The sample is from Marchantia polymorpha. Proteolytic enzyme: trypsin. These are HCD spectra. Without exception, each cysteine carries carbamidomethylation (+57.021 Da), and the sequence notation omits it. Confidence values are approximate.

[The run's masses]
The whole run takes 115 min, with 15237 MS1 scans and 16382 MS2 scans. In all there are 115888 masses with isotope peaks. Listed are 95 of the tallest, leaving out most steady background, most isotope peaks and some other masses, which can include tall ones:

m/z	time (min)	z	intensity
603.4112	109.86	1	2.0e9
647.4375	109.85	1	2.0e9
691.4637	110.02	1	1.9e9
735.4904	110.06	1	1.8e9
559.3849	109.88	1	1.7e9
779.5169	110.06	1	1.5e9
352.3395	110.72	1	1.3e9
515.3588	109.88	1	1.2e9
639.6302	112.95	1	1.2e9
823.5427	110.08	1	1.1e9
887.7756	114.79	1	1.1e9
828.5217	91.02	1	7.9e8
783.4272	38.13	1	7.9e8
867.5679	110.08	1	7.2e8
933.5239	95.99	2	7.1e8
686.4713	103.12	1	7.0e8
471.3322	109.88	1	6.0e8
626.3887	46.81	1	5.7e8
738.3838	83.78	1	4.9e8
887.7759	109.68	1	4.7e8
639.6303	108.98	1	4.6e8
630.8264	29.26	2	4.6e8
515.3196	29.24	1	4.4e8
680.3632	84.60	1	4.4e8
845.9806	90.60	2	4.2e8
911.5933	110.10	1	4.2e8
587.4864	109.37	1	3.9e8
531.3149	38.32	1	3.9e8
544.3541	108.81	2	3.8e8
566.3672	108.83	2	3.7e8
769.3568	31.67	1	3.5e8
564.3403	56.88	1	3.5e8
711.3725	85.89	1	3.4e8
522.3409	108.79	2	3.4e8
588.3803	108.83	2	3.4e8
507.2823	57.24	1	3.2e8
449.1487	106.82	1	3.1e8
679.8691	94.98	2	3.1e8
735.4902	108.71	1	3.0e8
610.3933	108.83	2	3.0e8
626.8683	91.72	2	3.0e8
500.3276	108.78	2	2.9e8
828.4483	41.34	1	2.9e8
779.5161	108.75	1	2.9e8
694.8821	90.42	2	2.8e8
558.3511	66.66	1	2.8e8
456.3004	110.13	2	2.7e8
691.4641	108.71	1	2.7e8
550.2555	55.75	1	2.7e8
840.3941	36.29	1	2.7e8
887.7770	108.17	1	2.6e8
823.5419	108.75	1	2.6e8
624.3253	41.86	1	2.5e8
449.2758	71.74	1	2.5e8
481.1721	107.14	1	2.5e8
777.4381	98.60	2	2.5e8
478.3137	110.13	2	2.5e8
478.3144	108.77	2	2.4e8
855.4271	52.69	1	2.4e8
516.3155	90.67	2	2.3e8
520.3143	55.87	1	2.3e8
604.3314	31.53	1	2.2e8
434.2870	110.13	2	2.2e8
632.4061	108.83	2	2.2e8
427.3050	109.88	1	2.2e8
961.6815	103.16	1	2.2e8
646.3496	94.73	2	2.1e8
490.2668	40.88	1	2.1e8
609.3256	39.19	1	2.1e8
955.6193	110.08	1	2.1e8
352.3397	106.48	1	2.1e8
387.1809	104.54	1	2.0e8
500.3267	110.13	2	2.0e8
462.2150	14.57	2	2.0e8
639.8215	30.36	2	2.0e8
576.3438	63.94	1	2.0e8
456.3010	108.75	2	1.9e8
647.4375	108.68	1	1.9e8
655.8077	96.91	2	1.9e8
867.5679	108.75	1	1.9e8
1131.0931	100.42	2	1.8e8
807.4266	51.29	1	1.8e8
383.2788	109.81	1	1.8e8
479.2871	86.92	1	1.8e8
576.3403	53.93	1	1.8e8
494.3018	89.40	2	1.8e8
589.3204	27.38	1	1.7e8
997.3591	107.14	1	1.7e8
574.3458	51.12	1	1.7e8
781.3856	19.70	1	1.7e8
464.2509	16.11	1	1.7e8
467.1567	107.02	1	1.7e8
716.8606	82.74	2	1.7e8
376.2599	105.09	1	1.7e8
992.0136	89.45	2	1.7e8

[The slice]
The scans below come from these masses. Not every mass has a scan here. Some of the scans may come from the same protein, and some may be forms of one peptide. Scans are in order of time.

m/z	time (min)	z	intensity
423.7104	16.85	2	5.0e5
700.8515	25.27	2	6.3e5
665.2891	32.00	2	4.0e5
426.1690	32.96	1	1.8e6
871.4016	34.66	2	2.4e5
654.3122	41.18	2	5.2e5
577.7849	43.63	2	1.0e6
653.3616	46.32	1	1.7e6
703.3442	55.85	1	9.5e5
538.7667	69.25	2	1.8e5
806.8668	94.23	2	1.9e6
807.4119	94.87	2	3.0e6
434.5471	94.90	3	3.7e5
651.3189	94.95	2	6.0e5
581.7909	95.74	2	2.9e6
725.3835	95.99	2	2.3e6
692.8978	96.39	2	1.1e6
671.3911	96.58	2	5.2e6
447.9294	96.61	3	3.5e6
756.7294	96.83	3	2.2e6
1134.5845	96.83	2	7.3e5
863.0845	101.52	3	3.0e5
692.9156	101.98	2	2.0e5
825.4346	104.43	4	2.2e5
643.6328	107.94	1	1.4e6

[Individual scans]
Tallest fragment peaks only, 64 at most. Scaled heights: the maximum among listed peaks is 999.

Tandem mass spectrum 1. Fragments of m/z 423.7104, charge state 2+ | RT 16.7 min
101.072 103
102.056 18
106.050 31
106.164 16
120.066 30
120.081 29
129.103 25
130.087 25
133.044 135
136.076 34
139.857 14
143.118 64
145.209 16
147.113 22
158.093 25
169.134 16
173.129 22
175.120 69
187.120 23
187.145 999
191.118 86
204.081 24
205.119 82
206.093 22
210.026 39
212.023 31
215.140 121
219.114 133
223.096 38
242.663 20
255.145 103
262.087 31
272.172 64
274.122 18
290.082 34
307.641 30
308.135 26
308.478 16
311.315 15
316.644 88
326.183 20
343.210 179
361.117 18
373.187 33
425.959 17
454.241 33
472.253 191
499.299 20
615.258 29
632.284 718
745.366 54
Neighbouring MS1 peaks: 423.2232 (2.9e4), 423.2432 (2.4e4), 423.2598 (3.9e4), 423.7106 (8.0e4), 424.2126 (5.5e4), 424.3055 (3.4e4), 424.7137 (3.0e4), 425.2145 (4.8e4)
Ranking:
#1 TLCEAPR | secure, 99%
Assignments: 175.12 (y1), 272.17 (y2), 343.21 (y3), 472.25 (y4), 632.28 (y5), 316.64 (y5++), 745.37 (y6), 373.19 (y6++), 215.14 (b2), 158.09 (y1-NH3), 255.15 (y2-NH3), 326.18 (y3-NH3), 454.24 (y4-H2O), 615.26 (y5-NH3), 307.64 (y5-H2O++), 308.14 (y5-NH3++), 187.15 (a2), 262.09 (CE-CO internal), 274.12 (LC internal), 290.08 (CE internal), 361.12 (CEA internal), 102.06 (imm(E)), 133.04 (imm(C(cam)))

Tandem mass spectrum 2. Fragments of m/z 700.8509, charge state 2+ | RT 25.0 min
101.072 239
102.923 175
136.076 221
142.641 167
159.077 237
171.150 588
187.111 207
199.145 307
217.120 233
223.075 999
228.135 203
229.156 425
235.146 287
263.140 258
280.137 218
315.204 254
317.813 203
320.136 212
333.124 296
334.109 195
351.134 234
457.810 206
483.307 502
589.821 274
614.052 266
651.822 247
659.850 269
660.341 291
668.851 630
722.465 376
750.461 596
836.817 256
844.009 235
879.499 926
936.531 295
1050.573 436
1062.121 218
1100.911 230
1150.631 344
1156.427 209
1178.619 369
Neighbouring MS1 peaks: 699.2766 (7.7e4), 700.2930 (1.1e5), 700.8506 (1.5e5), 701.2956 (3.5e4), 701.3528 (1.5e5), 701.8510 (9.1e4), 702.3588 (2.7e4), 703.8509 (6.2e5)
Ranking:
#1 VVQRPAVEGNQM[+15.9949]G | secure, 99%
Assignments: 223.08 (y2), 351.13 (y3), 199.15 (b2), 483.31 (b4), 750.46 (b7), 879.50 (b8), 936.53 (b9), 1050.57 (b10), 1178.62 (b11), 589.82 (b11++), 159.08 (y2-CH4SO), 333.12 (y3-H2O), 334.11 (y3-NH3), 171.15 (a2), 722.47 (a7), 1150.63 (a11), 668.85 (precursor-CH4SO++), 228.14 (VQ internal), 101.07 (imm(Q))

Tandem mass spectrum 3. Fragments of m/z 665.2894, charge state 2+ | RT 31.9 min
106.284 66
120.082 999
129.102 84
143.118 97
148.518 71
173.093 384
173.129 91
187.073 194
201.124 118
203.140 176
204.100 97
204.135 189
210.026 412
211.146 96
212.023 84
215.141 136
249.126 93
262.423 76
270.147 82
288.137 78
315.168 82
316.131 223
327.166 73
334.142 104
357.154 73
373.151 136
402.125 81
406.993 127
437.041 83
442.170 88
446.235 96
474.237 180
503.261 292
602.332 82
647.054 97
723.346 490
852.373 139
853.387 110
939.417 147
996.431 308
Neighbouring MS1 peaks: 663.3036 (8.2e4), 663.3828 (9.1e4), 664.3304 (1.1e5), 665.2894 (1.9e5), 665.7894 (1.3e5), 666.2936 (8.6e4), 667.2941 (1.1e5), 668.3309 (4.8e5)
Ranking:
#1 EGFGSEGYGNQGK | secure, 99%
Assignments: 204.14 (y2), 446.24 (y4), 503.26 (y5), 723.35 (y7), 852.37 (y8), 939.42 (y9), 996.43 (y10), 187.07 (b2), 334.14 (b3), 129.10 (y1-H2O), 315.17 (y3-NH3), 316.13 (b3-H2O), 373.15 (b4-H2O), 357.15 (GNQG internal), 120.08 (imm(F))

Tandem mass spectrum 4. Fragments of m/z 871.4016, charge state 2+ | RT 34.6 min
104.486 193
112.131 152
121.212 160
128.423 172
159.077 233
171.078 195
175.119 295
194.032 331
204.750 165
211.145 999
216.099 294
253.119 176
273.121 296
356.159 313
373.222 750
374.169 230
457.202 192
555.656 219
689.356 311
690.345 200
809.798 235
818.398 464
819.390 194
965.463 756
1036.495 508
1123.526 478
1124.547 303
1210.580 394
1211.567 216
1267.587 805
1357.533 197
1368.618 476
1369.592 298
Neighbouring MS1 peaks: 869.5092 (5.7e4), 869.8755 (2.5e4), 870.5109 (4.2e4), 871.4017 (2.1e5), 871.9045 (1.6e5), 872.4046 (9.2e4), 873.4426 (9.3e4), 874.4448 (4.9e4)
Ranking:
#1 SANTTGSSAFETSQPTR | secure, 99%
Assignments: 175.12 (y1), 373.22 (y3), 689.36 (y6), 818.40 (y7), 965.46 (y8), 1036.50 (y9), 1123.53 (y10), 1210.58 (y11), 1267.59 (y12), 1368.62 (y13), 159.08 (b2), 273.12 (b3), 374.17 (b4), 1369.59 (b14), 356.16 (b4-H2O), 457.20 (b5-H2O), 216.10 (NT internal)

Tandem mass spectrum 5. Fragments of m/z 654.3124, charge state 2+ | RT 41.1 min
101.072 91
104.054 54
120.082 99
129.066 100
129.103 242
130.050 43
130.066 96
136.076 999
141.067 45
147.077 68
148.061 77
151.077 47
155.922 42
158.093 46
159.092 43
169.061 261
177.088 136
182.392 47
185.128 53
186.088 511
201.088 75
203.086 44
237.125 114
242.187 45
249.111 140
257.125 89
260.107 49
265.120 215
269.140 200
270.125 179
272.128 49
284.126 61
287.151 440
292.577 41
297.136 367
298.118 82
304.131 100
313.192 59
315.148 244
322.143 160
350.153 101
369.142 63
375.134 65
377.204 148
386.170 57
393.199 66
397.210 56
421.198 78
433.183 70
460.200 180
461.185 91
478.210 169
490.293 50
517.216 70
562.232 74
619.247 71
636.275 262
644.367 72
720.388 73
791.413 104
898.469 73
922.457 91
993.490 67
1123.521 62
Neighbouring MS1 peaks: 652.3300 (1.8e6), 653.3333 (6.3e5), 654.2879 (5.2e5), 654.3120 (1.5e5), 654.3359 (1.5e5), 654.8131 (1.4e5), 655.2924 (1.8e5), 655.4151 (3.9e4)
Ranking:
#1 GQEAMAETLKTE | secure, 99%
Assignments: 148.06 (y1), 249.11 (y2), 377.20 (y3), 490.29 (y4), 720.39 (y6), 791.41 (y7), 922.46 (y8), 993.49 (y9), 186.09 (b2), 386.17 (b4), 517.22 (b5), 130.05 (y1-H2O), 169.06 (b2-NH3), 369.14 (b4-NH3), 158.09 (a2), 101.07 (imm(Q)), 104.05 (imm(M))

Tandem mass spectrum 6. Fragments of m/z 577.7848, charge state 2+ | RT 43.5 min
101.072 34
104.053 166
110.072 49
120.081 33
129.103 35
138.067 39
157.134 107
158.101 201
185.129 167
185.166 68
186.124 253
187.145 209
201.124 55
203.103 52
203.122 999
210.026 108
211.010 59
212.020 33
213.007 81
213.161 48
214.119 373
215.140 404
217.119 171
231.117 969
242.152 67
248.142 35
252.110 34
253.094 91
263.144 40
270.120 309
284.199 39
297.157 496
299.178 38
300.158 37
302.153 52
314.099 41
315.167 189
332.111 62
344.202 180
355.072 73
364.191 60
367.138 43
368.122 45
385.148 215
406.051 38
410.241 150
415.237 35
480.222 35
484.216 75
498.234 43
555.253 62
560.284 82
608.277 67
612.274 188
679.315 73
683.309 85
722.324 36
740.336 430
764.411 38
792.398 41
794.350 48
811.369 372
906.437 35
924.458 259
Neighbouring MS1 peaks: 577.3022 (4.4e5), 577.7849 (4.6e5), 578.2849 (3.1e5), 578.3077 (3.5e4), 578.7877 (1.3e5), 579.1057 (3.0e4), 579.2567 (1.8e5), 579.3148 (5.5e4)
Ranking:
#1 MVIAGAGAVDHN | secure, 99%
Assignments: 270.12 (y2), 385.15 (y3), 484.22 (y4), 555.25 (y5), 612.27 (y6), 683.31 (y7), 740.34 (y8), 811.37 (y9), 924.46 (y10), 231.12 (b2), 344.20 (b3), 415.24 (b4), 252.11 (y2-H2O), 253.09 (y2-NH3), 367.14 (y3-H2O), 368.12 (y3-NH3), 722.32 (y8-H2O), 794.35 (y9-NH3), 906.44 (y10-H2O), 203.12 (a2), 157.13 (IA-CO internal), 185.13 (IA internal), 185.17 (VI-CO internal), 213.16 (VI internal), 242.15 (IAG internal), 284.20 (VIA internal), 104.05 (imm(M)), 110.07 (imm(H))

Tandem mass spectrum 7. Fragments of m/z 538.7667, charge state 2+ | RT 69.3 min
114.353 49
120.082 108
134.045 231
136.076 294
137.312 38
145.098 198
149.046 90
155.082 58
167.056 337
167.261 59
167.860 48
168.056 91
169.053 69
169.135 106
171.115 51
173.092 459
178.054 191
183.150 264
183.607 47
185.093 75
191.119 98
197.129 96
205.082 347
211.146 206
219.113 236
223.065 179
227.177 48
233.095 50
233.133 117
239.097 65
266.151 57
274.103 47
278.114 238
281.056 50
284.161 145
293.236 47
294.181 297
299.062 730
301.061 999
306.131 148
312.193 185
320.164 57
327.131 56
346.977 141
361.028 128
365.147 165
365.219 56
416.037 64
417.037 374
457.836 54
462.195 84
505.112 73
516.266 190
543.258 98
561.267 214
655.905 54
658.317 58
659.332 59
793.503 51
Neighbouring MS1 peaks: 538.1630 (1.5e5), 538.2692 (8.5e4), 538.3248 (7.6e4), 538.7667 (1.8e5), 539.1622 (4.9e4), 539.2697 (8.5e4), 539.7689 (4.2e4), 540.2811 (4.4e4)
Ranking:
#1 YNSPVPITAD | secure, 99%
Assignments: 134.05 (y1), 205.08 (y2), 306.13 (y3), 516.27 (y5), 278.11 (b2), 365.15 (b3), 462.20 (b4), 561.27 (b5), 658.32 (b6), 543.26 (b5-H2O), 266.15 (SPV-H2O internal), 284.16 (SPV internal), 294.18 (PVP internal), 312.19 (PIT internal), 136.08 (imm(Y))

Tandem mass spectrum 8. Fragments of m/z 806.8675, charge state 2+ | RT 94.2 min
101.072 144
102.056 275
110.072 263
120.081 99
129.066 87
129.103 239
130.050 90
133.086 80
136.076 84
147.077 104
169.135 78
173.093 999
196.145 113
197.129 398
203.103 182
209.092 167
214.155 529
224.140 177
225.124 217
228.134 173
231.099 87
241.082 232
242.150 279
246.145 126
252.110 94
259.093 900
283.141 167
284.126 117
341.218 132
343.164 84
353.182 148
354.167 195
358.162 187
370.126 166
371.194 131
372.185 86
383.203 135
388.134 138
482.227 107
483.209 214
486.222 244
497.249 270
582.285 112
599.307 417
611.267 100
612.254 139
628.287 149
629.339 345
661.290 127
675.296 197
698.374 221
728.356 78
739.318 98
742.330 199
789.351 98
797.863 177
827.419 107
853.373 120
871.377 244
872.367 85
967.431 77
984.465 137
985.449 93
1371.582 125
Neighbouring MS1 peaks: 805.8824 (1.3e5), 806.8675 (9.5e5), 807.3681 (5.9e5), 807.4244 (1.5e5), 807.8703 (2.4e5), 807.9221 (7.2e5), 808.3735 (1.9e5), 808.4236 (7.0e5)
Ranking:
#1 QLEEEIENMGGHLN | secure, 99%
Assignments: 246.15 (y2), 383.20 (y3), 497.25 (y5), 628.29 (y6), 742.33 (y7), 871.38 (y8), 984.47 (y9), 1371.58 (y12), 242.15 (b2), 371.19 (b3), 985.45 (b8), 228.13 (y2-H2O), 224.14 (b2-H2O), 225.12 (b2-NH3), 353.18 (b3-H2O), 354.17 (b3-NH3), 482.23 (b4-H2O), 483.21 (b4-NH3), 611.27 (b5-H2O), 612.25 (b5-NH3), 967.43 (b8-H2O), 675.30 (b12-H2O++), 101.07 (a1), 214.16 (a2), 797.86 (precursor-H2O++), 252.11 (GGH internal), 370.13 (EEE-H2O internal), 388.13 (EEE internal), 486.22 (EIEN internal), 102.06 (imm(E)), 110.07 (imm(H))

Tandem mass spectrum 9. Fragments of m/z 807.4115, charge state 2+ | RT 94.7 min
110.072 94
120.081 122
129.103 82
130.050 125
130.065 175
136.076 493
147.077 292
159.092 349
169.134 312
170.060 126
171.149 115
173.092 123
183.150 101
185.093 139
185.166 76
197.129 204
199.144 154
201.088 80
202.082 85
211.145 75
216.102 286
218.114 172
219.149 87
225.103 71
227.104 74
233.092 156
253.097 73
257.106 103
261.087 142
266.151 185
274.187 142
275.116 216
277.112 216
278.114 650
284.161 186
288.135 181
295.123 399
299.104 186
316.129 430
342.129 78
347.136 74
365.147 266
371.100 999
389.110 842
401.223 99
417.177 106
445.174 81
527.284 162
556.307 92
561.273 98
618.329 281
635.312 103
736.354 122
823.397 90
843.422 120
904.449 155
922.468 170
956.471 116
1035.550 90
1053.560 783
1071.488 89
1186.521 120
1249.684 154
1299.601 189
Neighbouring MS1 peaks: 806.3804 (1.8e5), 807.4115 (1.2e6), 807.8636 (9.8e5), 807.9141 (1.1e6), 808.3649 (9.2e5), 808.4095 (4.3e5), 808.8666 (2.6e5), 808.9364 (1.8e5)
Relative to scan 7, the neutral mass is about 537.29 Da heavier. Recurring here: that scan's b2, b3 and b5. Moved by the same mass: that scan's y3 to 843.42 (y8 here), y5 to 1053.56 (y10 here).
Ranking:
#1 YNSPVPITADHTSVL | favoured, 80%
#2 something unlisted | outside chance, 20%
Assignments: 556.31 (y5), 843.42 (y8), 1053.56 (y10), 527.28 (y10++), 1249.68 (y12), 278.11 (b2), 365.15 (b3), 561.27 (b5), 1035.55 (y10-H2O), 261.09 (b2-NH3), 347.14 (b3-H2O), 445.17 (b4-NH3), 266.15 (SPV-H2O internal), 284.16 (SPV internal), 635.31 (PITADH internal), 110.07 (imm(H)), 136.08 (imm(Y))

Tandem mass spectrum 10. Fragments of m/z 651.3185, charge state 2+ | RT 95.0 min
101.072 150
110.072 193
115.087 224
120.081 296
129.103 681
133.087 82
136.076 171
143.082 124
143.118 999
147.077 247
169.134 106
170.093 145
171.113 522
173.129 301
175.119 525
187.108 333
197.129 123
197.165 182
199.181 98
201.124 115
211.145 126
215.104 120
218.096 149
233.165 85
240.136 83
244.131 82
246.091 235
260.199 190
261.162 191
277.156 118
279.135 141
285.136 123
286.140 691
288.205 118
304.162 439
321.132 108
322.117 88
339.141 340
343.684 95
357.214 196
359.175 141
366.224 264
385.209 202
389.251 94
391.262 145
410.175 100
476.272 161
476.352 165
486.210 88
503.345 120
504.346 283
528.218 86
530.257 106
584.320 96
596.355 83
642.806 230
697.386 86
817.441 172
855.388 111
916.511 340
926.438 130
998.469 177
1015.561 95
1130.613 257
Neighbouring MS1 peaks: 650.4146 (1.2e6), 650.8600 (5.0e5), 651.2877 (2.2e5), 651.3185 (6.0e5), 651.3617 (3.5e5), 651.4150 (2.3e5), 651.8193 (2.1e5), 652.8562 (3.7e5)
Ranking:
#1 NMLAGERPEER | secure, 99%
Assignments: 175.12 (y1), 304.16 (y2), 530.26 (y4), 343.68 (y5++), 246.09 (b2), 359.18 (b3), 998.47 (b9), 855.39 (y7-NH3), 926.44 (y8-NH3), 218.10 (a2), 642.81 (precursor-NH3++)

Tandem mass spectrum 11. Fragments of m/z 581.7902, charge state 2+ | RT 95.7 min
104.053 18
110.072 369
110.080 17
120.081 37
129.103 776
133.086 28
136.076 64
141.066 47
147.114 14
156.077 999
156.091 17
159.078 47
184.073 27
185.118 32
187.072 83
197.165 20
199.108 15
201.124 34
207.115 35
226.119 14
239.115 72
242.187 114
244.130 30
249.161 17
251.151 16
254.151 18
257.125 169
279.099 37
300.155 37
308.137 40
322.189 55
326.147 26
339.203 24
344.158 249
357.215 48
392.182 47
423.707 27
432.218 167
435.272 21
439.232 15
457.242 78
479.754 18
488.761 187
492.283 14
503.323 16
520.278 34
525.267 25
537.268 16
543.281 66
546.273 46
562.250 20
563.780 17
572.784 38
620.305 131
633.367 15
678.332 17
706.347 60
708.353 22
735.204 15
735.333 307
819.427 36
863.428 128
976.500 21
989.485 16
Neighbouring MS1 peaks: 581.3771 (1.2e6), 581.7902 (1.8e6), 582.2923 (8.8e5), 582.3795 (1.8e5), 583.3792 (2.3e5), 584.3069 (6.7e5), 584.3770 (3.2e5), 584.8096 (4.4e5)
Ranking:
#1 ADLKDYISTH | secure, 99%
Assignments: 156.08 (y1), 257.13 (y2), 344.16 (y3), 457.24 (y4), 620.31 (y5), 735.33 (y6), 863.43 (y7), 432.22 (y7++), 488.76 (y8++), 546.27 (y9++), 187.07 (b2), 300.16 (b3), 543.28 (b5), 706.35 (b6), 819.43 (b7), 239.12 (y2-H2O), 326.15 (y3-H2O), 439.23 (y4-H2O), 423.71 (y7-NH3++), 479.75 (y8-H2O++), 537.27 (y9-H2O++), 525.27 (b5-H2O), 159.08 (a2), 572.78 (precursor-H2O++), 201.12 (IS internal), 242.19 (LK internal), 244.13 (KD internal), 279.10 (DY internal), 357.22 (DLK internal), 392.18 (DYI internal), 520.28 (LKDY internal), 110.07 (imm(H)), 136.08 (imm(Y))

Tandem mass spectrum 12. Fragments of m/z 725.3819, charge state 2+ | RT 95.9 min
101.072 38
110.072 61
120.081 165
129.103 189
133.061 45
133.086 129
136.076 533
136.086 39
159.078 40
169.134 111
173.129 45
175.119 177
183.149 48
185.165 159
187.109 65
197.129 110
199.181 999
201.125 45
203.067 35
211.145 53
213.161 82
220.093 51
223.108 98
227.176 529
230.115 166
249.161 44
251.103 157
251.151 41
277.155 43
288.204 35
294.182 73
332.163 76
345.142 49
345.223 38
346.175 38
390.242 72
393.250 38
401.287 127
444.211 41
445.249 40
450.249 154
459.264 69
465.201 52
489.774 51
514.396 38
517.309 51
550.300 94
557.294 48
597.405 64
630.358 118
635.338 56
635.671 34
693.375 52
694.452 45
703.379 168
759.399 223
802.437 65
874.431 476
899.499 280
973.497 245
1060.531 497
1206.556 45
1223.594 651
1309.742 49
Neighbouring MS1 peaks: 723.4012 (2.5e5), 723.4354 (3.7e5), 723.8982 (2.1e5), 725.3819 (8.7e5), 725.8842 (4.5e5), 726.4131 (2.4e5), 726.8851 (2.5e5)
Ranking:
#1 LIYSVDENDLIR | secure, 99%
Assignments: 175.12 (y1), 288.20 (y2), 401.29 (y3), 630.36 (y5), 759.40 (y6), 874.43 (y7), 973.50 (y8), 1060.53 (y9), 1223.59 (y10), 227.18 (b2), 390.24 (b3), 1206.56 (y10-NH3), 459.26 (b4-H2O), 199.18 (a2), 187.11 (SV internal), 223.11 (YS-CO internal), 249.16 (IY-CO internal), 251.10 (YS internal), 277.16 (IY internal), 465.20 (YSVD internal), 136.08 (imm(Y))

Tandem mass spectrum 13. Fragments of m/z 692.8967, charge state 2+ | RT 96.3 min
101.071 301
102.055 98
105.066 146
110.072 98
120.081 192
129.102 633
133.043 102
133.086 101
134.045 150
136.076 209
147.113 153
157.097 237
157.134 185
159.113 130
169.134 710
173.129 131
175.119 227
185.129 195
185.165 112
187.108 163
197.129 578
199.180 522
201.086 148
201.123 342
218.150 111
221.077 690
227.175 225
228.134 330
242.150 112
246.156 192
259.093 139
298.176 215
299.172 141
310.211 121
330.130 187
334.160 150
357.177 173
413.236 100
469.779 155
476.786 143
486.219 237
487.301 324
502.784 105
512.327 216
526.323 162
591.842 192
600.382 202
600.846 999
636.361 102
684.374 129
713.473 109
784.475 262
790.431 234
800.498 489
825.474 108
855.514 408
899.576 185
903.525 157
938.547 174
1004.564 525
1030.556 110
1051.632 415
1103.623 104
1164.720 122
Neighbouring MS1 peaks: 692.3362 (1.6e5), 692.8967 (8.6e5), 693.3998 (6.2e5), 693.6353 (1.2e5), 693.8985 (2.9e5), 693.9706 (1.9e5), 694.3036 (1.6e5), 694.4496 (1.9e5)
Ranking:
#1 [+43.0058]-IAEEVSIIPSKR | favoured, 80%
#2 something unlisted | outside chance, 20%
Assignments: 175.12 (y1), 487.30 (y4), 600.38 (y5), 713.47 (y6), 800.50 (y7), 899.58 (y8), 157.10 (b1), 228.13 (b2), 357.18 (b3), 486.22 (b4), 129.10 (a1), 684.37 (precursor-NH3++), 298.18 (IPS internal), 330.13 (AEE internal), 102.06 (imm(E))

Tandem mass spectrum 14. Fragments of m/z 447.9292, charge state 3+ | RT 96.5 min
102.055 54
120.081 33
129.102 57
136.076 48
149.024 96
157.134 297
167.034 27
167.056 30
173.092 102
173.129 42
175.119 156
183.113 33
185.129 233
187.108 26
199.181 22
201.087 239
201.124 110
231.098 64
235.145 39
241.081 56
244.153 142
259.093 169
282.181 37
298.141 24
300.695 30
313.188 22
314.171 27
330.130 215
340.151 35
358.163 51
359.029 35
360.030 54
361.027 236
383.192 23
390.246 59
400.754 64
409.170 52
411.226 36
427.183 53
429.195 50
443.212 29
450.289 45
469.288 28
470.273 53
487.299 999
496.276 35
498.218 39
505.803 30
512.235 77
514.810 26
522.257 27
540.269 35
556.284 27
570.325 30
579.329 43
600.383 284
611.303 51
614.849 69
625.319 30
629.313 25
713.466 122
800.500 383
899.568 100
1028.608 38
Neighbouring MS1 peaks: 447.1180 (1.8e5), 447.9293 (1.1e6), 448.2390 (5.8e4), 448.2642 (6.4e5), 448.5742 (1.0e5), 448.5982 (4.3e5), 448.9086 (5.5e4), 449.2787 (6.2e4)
Ranking:
#1 IAEEVSIIPSKR | secure, 99%
Assignments: 175.12 (y1), 390.25 (y3), 487.30 (y4), 244.15 (y4++), 600.38 (y5), 300.70 (y5++), 713.47 (y6), 800.50 (y7), 400.75 (y7++), 899.57 (y8), 450.29 (y8++), 1028.61 (y9), 514.81 (y9++), 579.33 (y10++), 614.85 (y11++), 185.13 (b2), 314.17 (b3), 443.21 (b4), 629.31 (b6), 469.29 (y4-H2O), 470.27 (y4-NH3), 235.15 (y4-H2O++), 505.80 (y9-H2O++), 570.33 (y10-H2O++), 611.30 (b6-H2O), 157.13 (a2), 173.09 (AE-CO internal), 173.13 (SI-CO internal), 183.11 (SI-H2O internal), 187.11 (VS internal), 201.09 (AE internal), 201.12 (SI internal), 231.10 (EE-CO internal), 241.08 (EE-H2O internal), 259.09 (EE internal), 313.19 (PSK internal), 330.13 (AEE internal), 340.15 (EEV-H2O internal), 358.16 (EEV internal), 102.06 (imm(E))

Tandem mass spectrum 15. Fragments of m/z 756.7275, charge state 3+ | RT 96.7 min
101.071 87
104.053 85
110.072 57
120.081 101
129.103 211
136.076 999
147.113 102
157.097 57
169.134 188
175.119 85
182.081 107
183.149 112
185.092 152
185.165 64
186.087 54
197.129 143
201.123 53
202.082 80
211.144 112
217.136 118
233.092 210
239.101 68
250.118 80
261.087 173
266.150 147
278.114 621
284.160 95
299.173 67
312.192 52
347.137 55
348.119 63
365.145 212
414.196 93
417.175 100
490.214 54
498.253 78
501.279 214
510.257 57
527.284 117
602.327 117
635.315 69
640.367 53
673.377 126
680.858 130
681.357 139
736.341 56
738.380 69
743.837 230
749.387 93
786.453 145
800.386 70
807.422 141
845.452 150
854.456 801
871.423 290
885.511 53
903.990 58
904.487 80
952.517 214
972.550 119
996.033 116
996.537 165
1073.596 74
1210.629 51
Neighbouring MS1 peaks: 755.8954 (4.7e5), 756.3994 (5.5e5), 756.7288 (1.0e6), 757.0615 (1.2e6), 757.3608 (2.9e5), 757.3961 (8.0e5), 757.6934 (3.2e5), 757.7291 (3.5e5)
Ranking:
#1 YNSPVPITADHTSVLATPQTR | secure, 99%
Assignments: 175.12 (y1), 501.28 (y4), 602.33 (y5), 786.45 (y7), 885.51 (y8), 972.55 (y9), 1073.60 (y10), 749.39 (y14++), 854.46 (y16++), 903.99 (y17++), 952.52 (y18++), 996.03 (y19++), 278.11 (b2), 365.15 (b3), 845.45 (y16-H2O++), 261.09 (b2-NH3), 347.14 (b3-H2O), 348.12 (b3-NH3), 250.12 (a2), 157.10 (SP-CO internal), 169.13 (PV-CO internal), 183.15 (PI-CO internal), 185.09 (SP internal), 197.13 (PV internal), 202.08 (NS internal), 211.14 (PI internal), 266.15 (SPV-H2O internal), 284.16 (SPV internal), 312.19 (PIT internal), 498.25 (PITAD internal), 635.32 (PITADH internal), 101.07 (imm(Q)), 110.07 (imm(H)), 136.08 (imm(Y)), 904.49 (y17++ M+1), 996.54 (y19++ M+1)

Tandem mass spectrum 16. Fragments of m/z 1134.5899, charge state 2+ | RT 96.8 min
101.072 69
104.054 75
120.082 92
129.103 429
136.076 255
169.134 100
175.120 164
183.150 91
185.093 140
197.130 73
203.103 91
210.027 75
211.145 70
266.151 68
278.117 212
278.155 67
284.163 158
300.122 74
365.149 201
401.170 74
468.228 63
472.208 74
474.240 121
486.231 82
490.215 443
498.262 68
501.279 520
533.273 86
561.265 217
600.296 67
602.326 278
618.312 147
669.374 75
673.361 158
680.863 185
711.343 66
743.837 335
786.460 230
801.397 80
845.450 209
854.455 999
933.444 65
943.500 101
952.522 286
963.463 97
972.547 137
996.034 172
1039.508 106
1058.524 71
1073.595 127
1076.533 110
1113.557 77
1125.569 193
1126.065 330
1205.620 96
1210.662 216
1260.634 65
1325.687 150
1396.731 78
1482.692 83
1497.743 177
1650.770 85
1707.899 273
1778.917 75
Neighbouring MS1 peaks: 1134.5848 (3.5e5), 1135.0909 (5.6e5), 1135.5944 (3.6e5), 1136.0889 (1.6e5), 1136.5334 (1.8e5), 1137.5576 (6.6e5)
The same neutral mass as scan 15, in a different charge state and at about the same time. Recurring here: scan 15's y4, y5, y7, y9, y10, y16++, y18++ and y19++.
Ranking:
#1 YNSPVPITADHTSVLATPQTR | secure, 99%
Assignments: 175.12 (y1), 501.28 (y4), 602.33 (y5), 673.36 (y6), 786.46 (y7), 972.55 (y9), 1073.60 (y10), 1210.66 (y11), 1325.69 (y12), 1396.73 (y13), 1497.74 (y14), 1707.90 (y16), 854.46 (y16++), 952.52 (y18++), 996.03 (y19++), 278.12 (b2), 365.15 (b3), 561.27 (b5), 943.50 (b9), 1058.52 (b10), 845.45 (y16-H2O++), 533.27 (a5), 1125.57 (precursor-H2O++), 1126.07 (precursor-NH3++), 169.13 (PV-CO internal), 183.15 (PI-CO internal), 185.09 (SP internal), 197.13 (PV internal), 211.15 (PI internal), 266.15 (SPV-H2O internal), 284.16 (SPV internal), 101.07 (imm(Q)), 136.08 (imm(Y))

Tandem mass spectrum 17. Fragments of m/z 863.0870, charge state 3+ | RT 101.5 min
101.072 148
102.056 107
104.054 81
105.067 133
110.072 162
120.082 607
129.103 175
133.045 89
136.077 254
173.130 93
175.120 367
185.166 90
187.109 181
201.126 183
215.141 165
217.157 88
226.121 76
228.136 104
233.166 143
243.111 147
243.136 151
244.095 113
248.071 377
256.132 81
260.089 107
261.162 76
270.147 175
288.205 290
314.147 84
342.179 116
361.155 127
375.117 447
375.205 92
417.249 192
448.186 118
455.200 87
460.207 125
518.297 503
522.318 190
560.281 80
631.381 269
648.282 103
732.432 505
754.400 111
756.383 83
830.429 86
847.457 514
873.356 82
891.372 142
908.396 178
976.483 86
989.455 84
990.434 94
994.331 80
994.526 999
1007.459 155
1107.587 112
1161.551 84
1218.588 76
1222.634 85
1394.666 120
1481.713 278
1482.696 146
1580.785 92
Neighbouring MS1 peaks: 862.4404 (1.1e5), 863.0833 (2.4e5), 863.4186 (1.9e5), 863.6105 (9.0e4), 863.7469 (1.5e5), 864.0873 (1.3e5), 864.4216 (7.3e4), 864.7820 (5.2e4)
Ranking:
#1 SCLSFANQVVSGDDIFDTLTEIR | secure, 99%
Assignments: 175.12 (y1), 288.21 (y2), 417.25 (y3), 518.30 (y4), 631.38 (y5), 732.43 (y6), 847.46 (y7), 994.53 (y8), 1222.63 (y10), 1394.67 (y12), 1481.71 (y13), 1580.79 (y14), 248.07 (b2), 361.16 (b3), 448.19 (b4), 908.40 (b8), 1007.46 (b9), 830.43 (y7-NH3), 648.28 (b6-H2O), 891.37 (b8-NH3), 989.46 (b9-H2O), 990.43 (b9-NH3), 173.13 (LS-CO internal), 187.11 (VS internal), 201.13 (LS internal), 215.14 (TL internal), 228.14 (QV internal), 233.17 (IF-CO internal), 243.11 (NQ internal), 243.14 (EI internal), 260.09 (SGD internal), 261.16 (IF internal), 314.15 (ANQ internal), 342.18 (NQV internal), 375.12 (SGDD internal), 101.07 (imm(Q)), 102.06 (imm(E)), 120.08 (imm(F)), 133.05 (imm(C(cam)))

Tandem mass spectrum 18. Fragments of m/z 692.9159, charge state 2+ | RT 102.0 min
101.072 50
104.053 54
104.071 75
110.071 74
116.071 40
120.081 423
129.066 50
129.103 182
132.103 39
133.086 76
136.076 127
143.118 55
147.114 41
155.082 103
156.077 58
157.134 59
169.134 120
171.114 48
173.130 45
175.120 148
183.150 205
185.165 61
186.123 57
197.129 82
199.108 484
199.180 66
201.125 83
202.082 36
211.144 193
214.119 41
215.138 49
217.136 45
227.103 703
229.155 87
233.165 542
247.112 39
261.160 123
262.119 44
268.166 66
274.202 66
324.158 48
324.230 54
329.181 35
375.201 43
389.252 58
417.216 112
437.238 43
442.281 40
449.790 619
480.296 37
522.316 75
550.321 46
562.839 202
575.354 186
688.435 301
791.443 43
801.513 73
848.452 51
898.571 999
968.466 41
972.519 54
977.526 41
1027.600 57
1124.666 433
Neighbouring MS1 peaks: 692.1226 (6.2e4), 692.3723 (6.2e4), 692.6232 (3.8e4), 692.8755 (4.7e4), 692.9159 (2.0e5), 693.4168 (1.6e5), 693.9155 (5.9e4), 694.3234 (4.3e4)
Ranking:
#1 FIPEPILSVITR | secure, 99%
Assignments: 175.12 (y1), 389.25 (y3), 575.35 (y5), 688.44 (y6), 801.51 (y7), 898.57 (y8), 449.79 (y8++), 1124.67 (y10), 562.84 (y10++), 261.16 (b2), 233.17 (a2), 173.13 (LS-CO internal), 183.15 (IP-CO internal), 197.13 (IT-H2O internal), 199.11 (PE-CO internal), 201.13 (LS internal), 211.14 (IP internal), 215.14 (IT internal), 227.10 (PE internal), 324.16 (PEP internal), 324.23 (PIL internal), 437.24 (IPEP internal), 550.32 (PEPIL internal), 120.08 (imm(F))

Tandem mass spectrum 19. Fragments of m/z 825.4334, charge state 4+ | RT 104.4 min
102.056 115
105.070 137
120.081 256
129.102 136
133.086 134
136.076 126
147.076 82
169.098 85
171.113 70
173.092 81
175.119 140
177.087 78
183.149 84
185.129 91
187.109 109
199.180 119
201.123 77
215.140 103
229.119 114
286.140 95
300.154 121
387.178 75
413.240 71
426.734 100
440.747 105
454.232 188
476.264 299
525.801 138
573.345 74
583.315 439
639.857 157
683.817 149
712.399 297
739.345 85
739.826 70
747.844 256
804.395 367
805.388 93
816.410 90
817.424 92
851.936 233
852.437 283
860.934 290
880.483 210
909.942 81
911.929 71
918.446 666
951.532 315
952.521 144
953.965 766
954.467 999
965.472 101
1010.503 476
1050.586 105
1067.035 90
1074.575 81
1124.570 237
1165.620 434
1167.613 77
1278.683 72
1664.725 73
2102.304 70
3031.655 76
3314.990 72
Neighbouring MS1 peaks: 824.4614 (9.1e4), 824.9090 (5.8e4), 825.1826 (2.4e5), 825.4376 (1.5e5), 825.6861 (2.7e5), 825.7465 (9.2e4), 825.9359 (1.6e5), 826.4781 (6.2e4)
Ranking:
#1 VLERDVPAAVDILADILQNSSFDQDRIER selected as M+1 | secure, 99%
Assignments: 175.12 (y1), 573.35 (y4), 683.82 (y11++), 747.84 (y12++), 804.40 (y13++), 860.93 (y14++), 918.45 (y15++), 953.97 (y16++), 1010.50 (y17++), 1067.04 (y18++), 1124.57 (y19++), 712.40 (b6), 880.48 (b8), 440.75 (b8++), 951.53 (b9), 476.26 (b9++), 1050.59 (b10), 525.80 (b10++), 1165.62 (b11), 583.32 (b11++), 1278.68 (b12), 639.86 (b12++), 739.35 (y12-NH3++), 851.94 (y14-H2O++), 852.44 (y14-NH3++), 909.94 (y15-NH3++), 169.10 (PA internal), 171.11 (AV internal), 185.13 (LA internal), 201.12 (DI-CO internal), 229.12 (DI internal), 286.14 (AVD internal), 300.15 (LAD internal), 413.24 (DILA internal), 454.23 (PAAVD internal), 102.06 (imm(E)), 120.08 (imm(F)), 954.47 (y16++ M+1)

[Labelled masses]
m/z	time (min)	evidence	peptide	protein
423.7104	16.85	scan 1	TLCEAPR	mitogen-activated protein kinase kinase (A0AAF6AS73)
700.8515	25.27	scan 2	VVQRPAVEGNQM[+15.9949]G	ATP-dependent Clp protease proteolytic subunit (A0A176WA01)
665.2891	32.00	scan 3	EGFGSEGYGNQGK	Arf-GAP domain-containing protein (A0A176VFM5)
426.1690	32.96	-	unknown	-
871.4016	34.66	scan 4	SANTTGSSAFETSQPTR	Arf-GAP domain-containing protein (A0A176VFM5)
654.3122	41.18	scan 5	GQEAMAETLKTE	ATP-dependent Clp protease proteolytic subunit (A0A176WA01)
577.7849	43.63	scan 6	MVIAGAGAVDHN	mitochondrial processing peptidase (A0A176VI01)
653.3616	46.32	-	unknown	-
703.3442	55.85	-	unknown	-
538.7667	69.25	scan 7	YNSPVPITAD	mitochondrial processing peptidase (A0A176VI01)
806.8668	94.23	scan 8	QLEEEIENMGGHLN	mitochondrial processing peptidase (A0A176VI01)
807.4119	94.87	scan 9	YNSPVPITADHTSVL (uncertain)	mitochondrial processing peptidase (A0A176VI01), if the peptide is right
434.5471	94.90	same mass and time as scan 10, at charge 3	NMLAGERPEER	mitogen-activated protein kinase kinase (A0AAF6AS73)
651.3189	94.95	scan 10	NMLAGERPEER	mitogen-activated protein kinase kinase (A0AAF6AS73)
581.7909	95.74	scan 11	ADLKDYISTH	mitochondrial processing peptidase (A0A176VI01)
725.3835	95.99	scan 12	LIYSVDENDLIR	mitochondrial processing peptidase (A0A176VI01)
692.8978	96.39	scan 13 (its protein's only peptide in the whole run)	[+43.0058]-IAEEVSIIPSKR (uncertain)	40S ribosomal protein S17 (A0A176WPF4), if the peptide is right (rests on one peptide)
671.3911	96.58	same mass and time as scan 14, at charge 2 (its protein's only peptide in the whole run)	IAEEVSIIPSKR	40S ribosomal protein S17 (A0A176WPF4) (rests on one peptide)
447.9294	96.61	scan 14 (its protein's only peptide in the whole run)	IAEEVSIIPSKR	40S ribosomal protein S17 (A0A176WPF4) (rests on one peptide)
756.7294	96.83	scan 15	YNSPVPITADHTSVLATPQTR	mitochondrial processing peptidase (A0A176VI01)
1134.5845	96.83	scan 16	YNSPVPITADHTSVLATPQTR	mitochondrial processing peptidase (A0A176VI01)
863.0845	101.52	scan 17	SCLSFANQVVSGDDIFDTLTEIR	mitogen-activated protein kinase kinase (A0AAF6AS73)
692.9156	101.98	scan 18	FIPEPILSVITR	mitogen-activated protein kinase kinase (A0AAF6AS73)
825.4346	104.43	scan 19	VLERDVPAAVDILADILQNSSFDQDRIER selected as M+1	mitochondrial processing peptidase (A0A176VI01)
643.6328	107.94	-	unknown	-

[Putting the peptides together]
- Scans 1, 10, 17 and 18: 4 peptides of mitogen-activated protein kinase kinase (Mp_1g20240, A0AAF6AS73). These scans cover residues 134-140, 180-191 and 399-432 of its 518 residues.
- Scans 2 and 5: 2 peptides of ATP-dependent Clp protease proteolytic subunit (AXG93_1433s1320, A0A176WA01). These scans cover residues 302-313 and 323-335 of its 335 residues.
- Scans 3 and 4: 2 peptides of Arf-GAP domain-containing protein (AXG93_411s1150, A0A176VFM5). These scans cover residues 153-165 and 433-449 of its 522 residues.
- Scans 6, 7, 8, 11, 12, 15, 16 and 19: 7 peptides of mitochondrial processing peptidase (AXG93_3873s1270, A0A176VI01). These scans cover residues 39-59, 119-132, 146-174, 225-234, 240-251 and 391-402 of its 492 residues. Scan 9 may belong here too.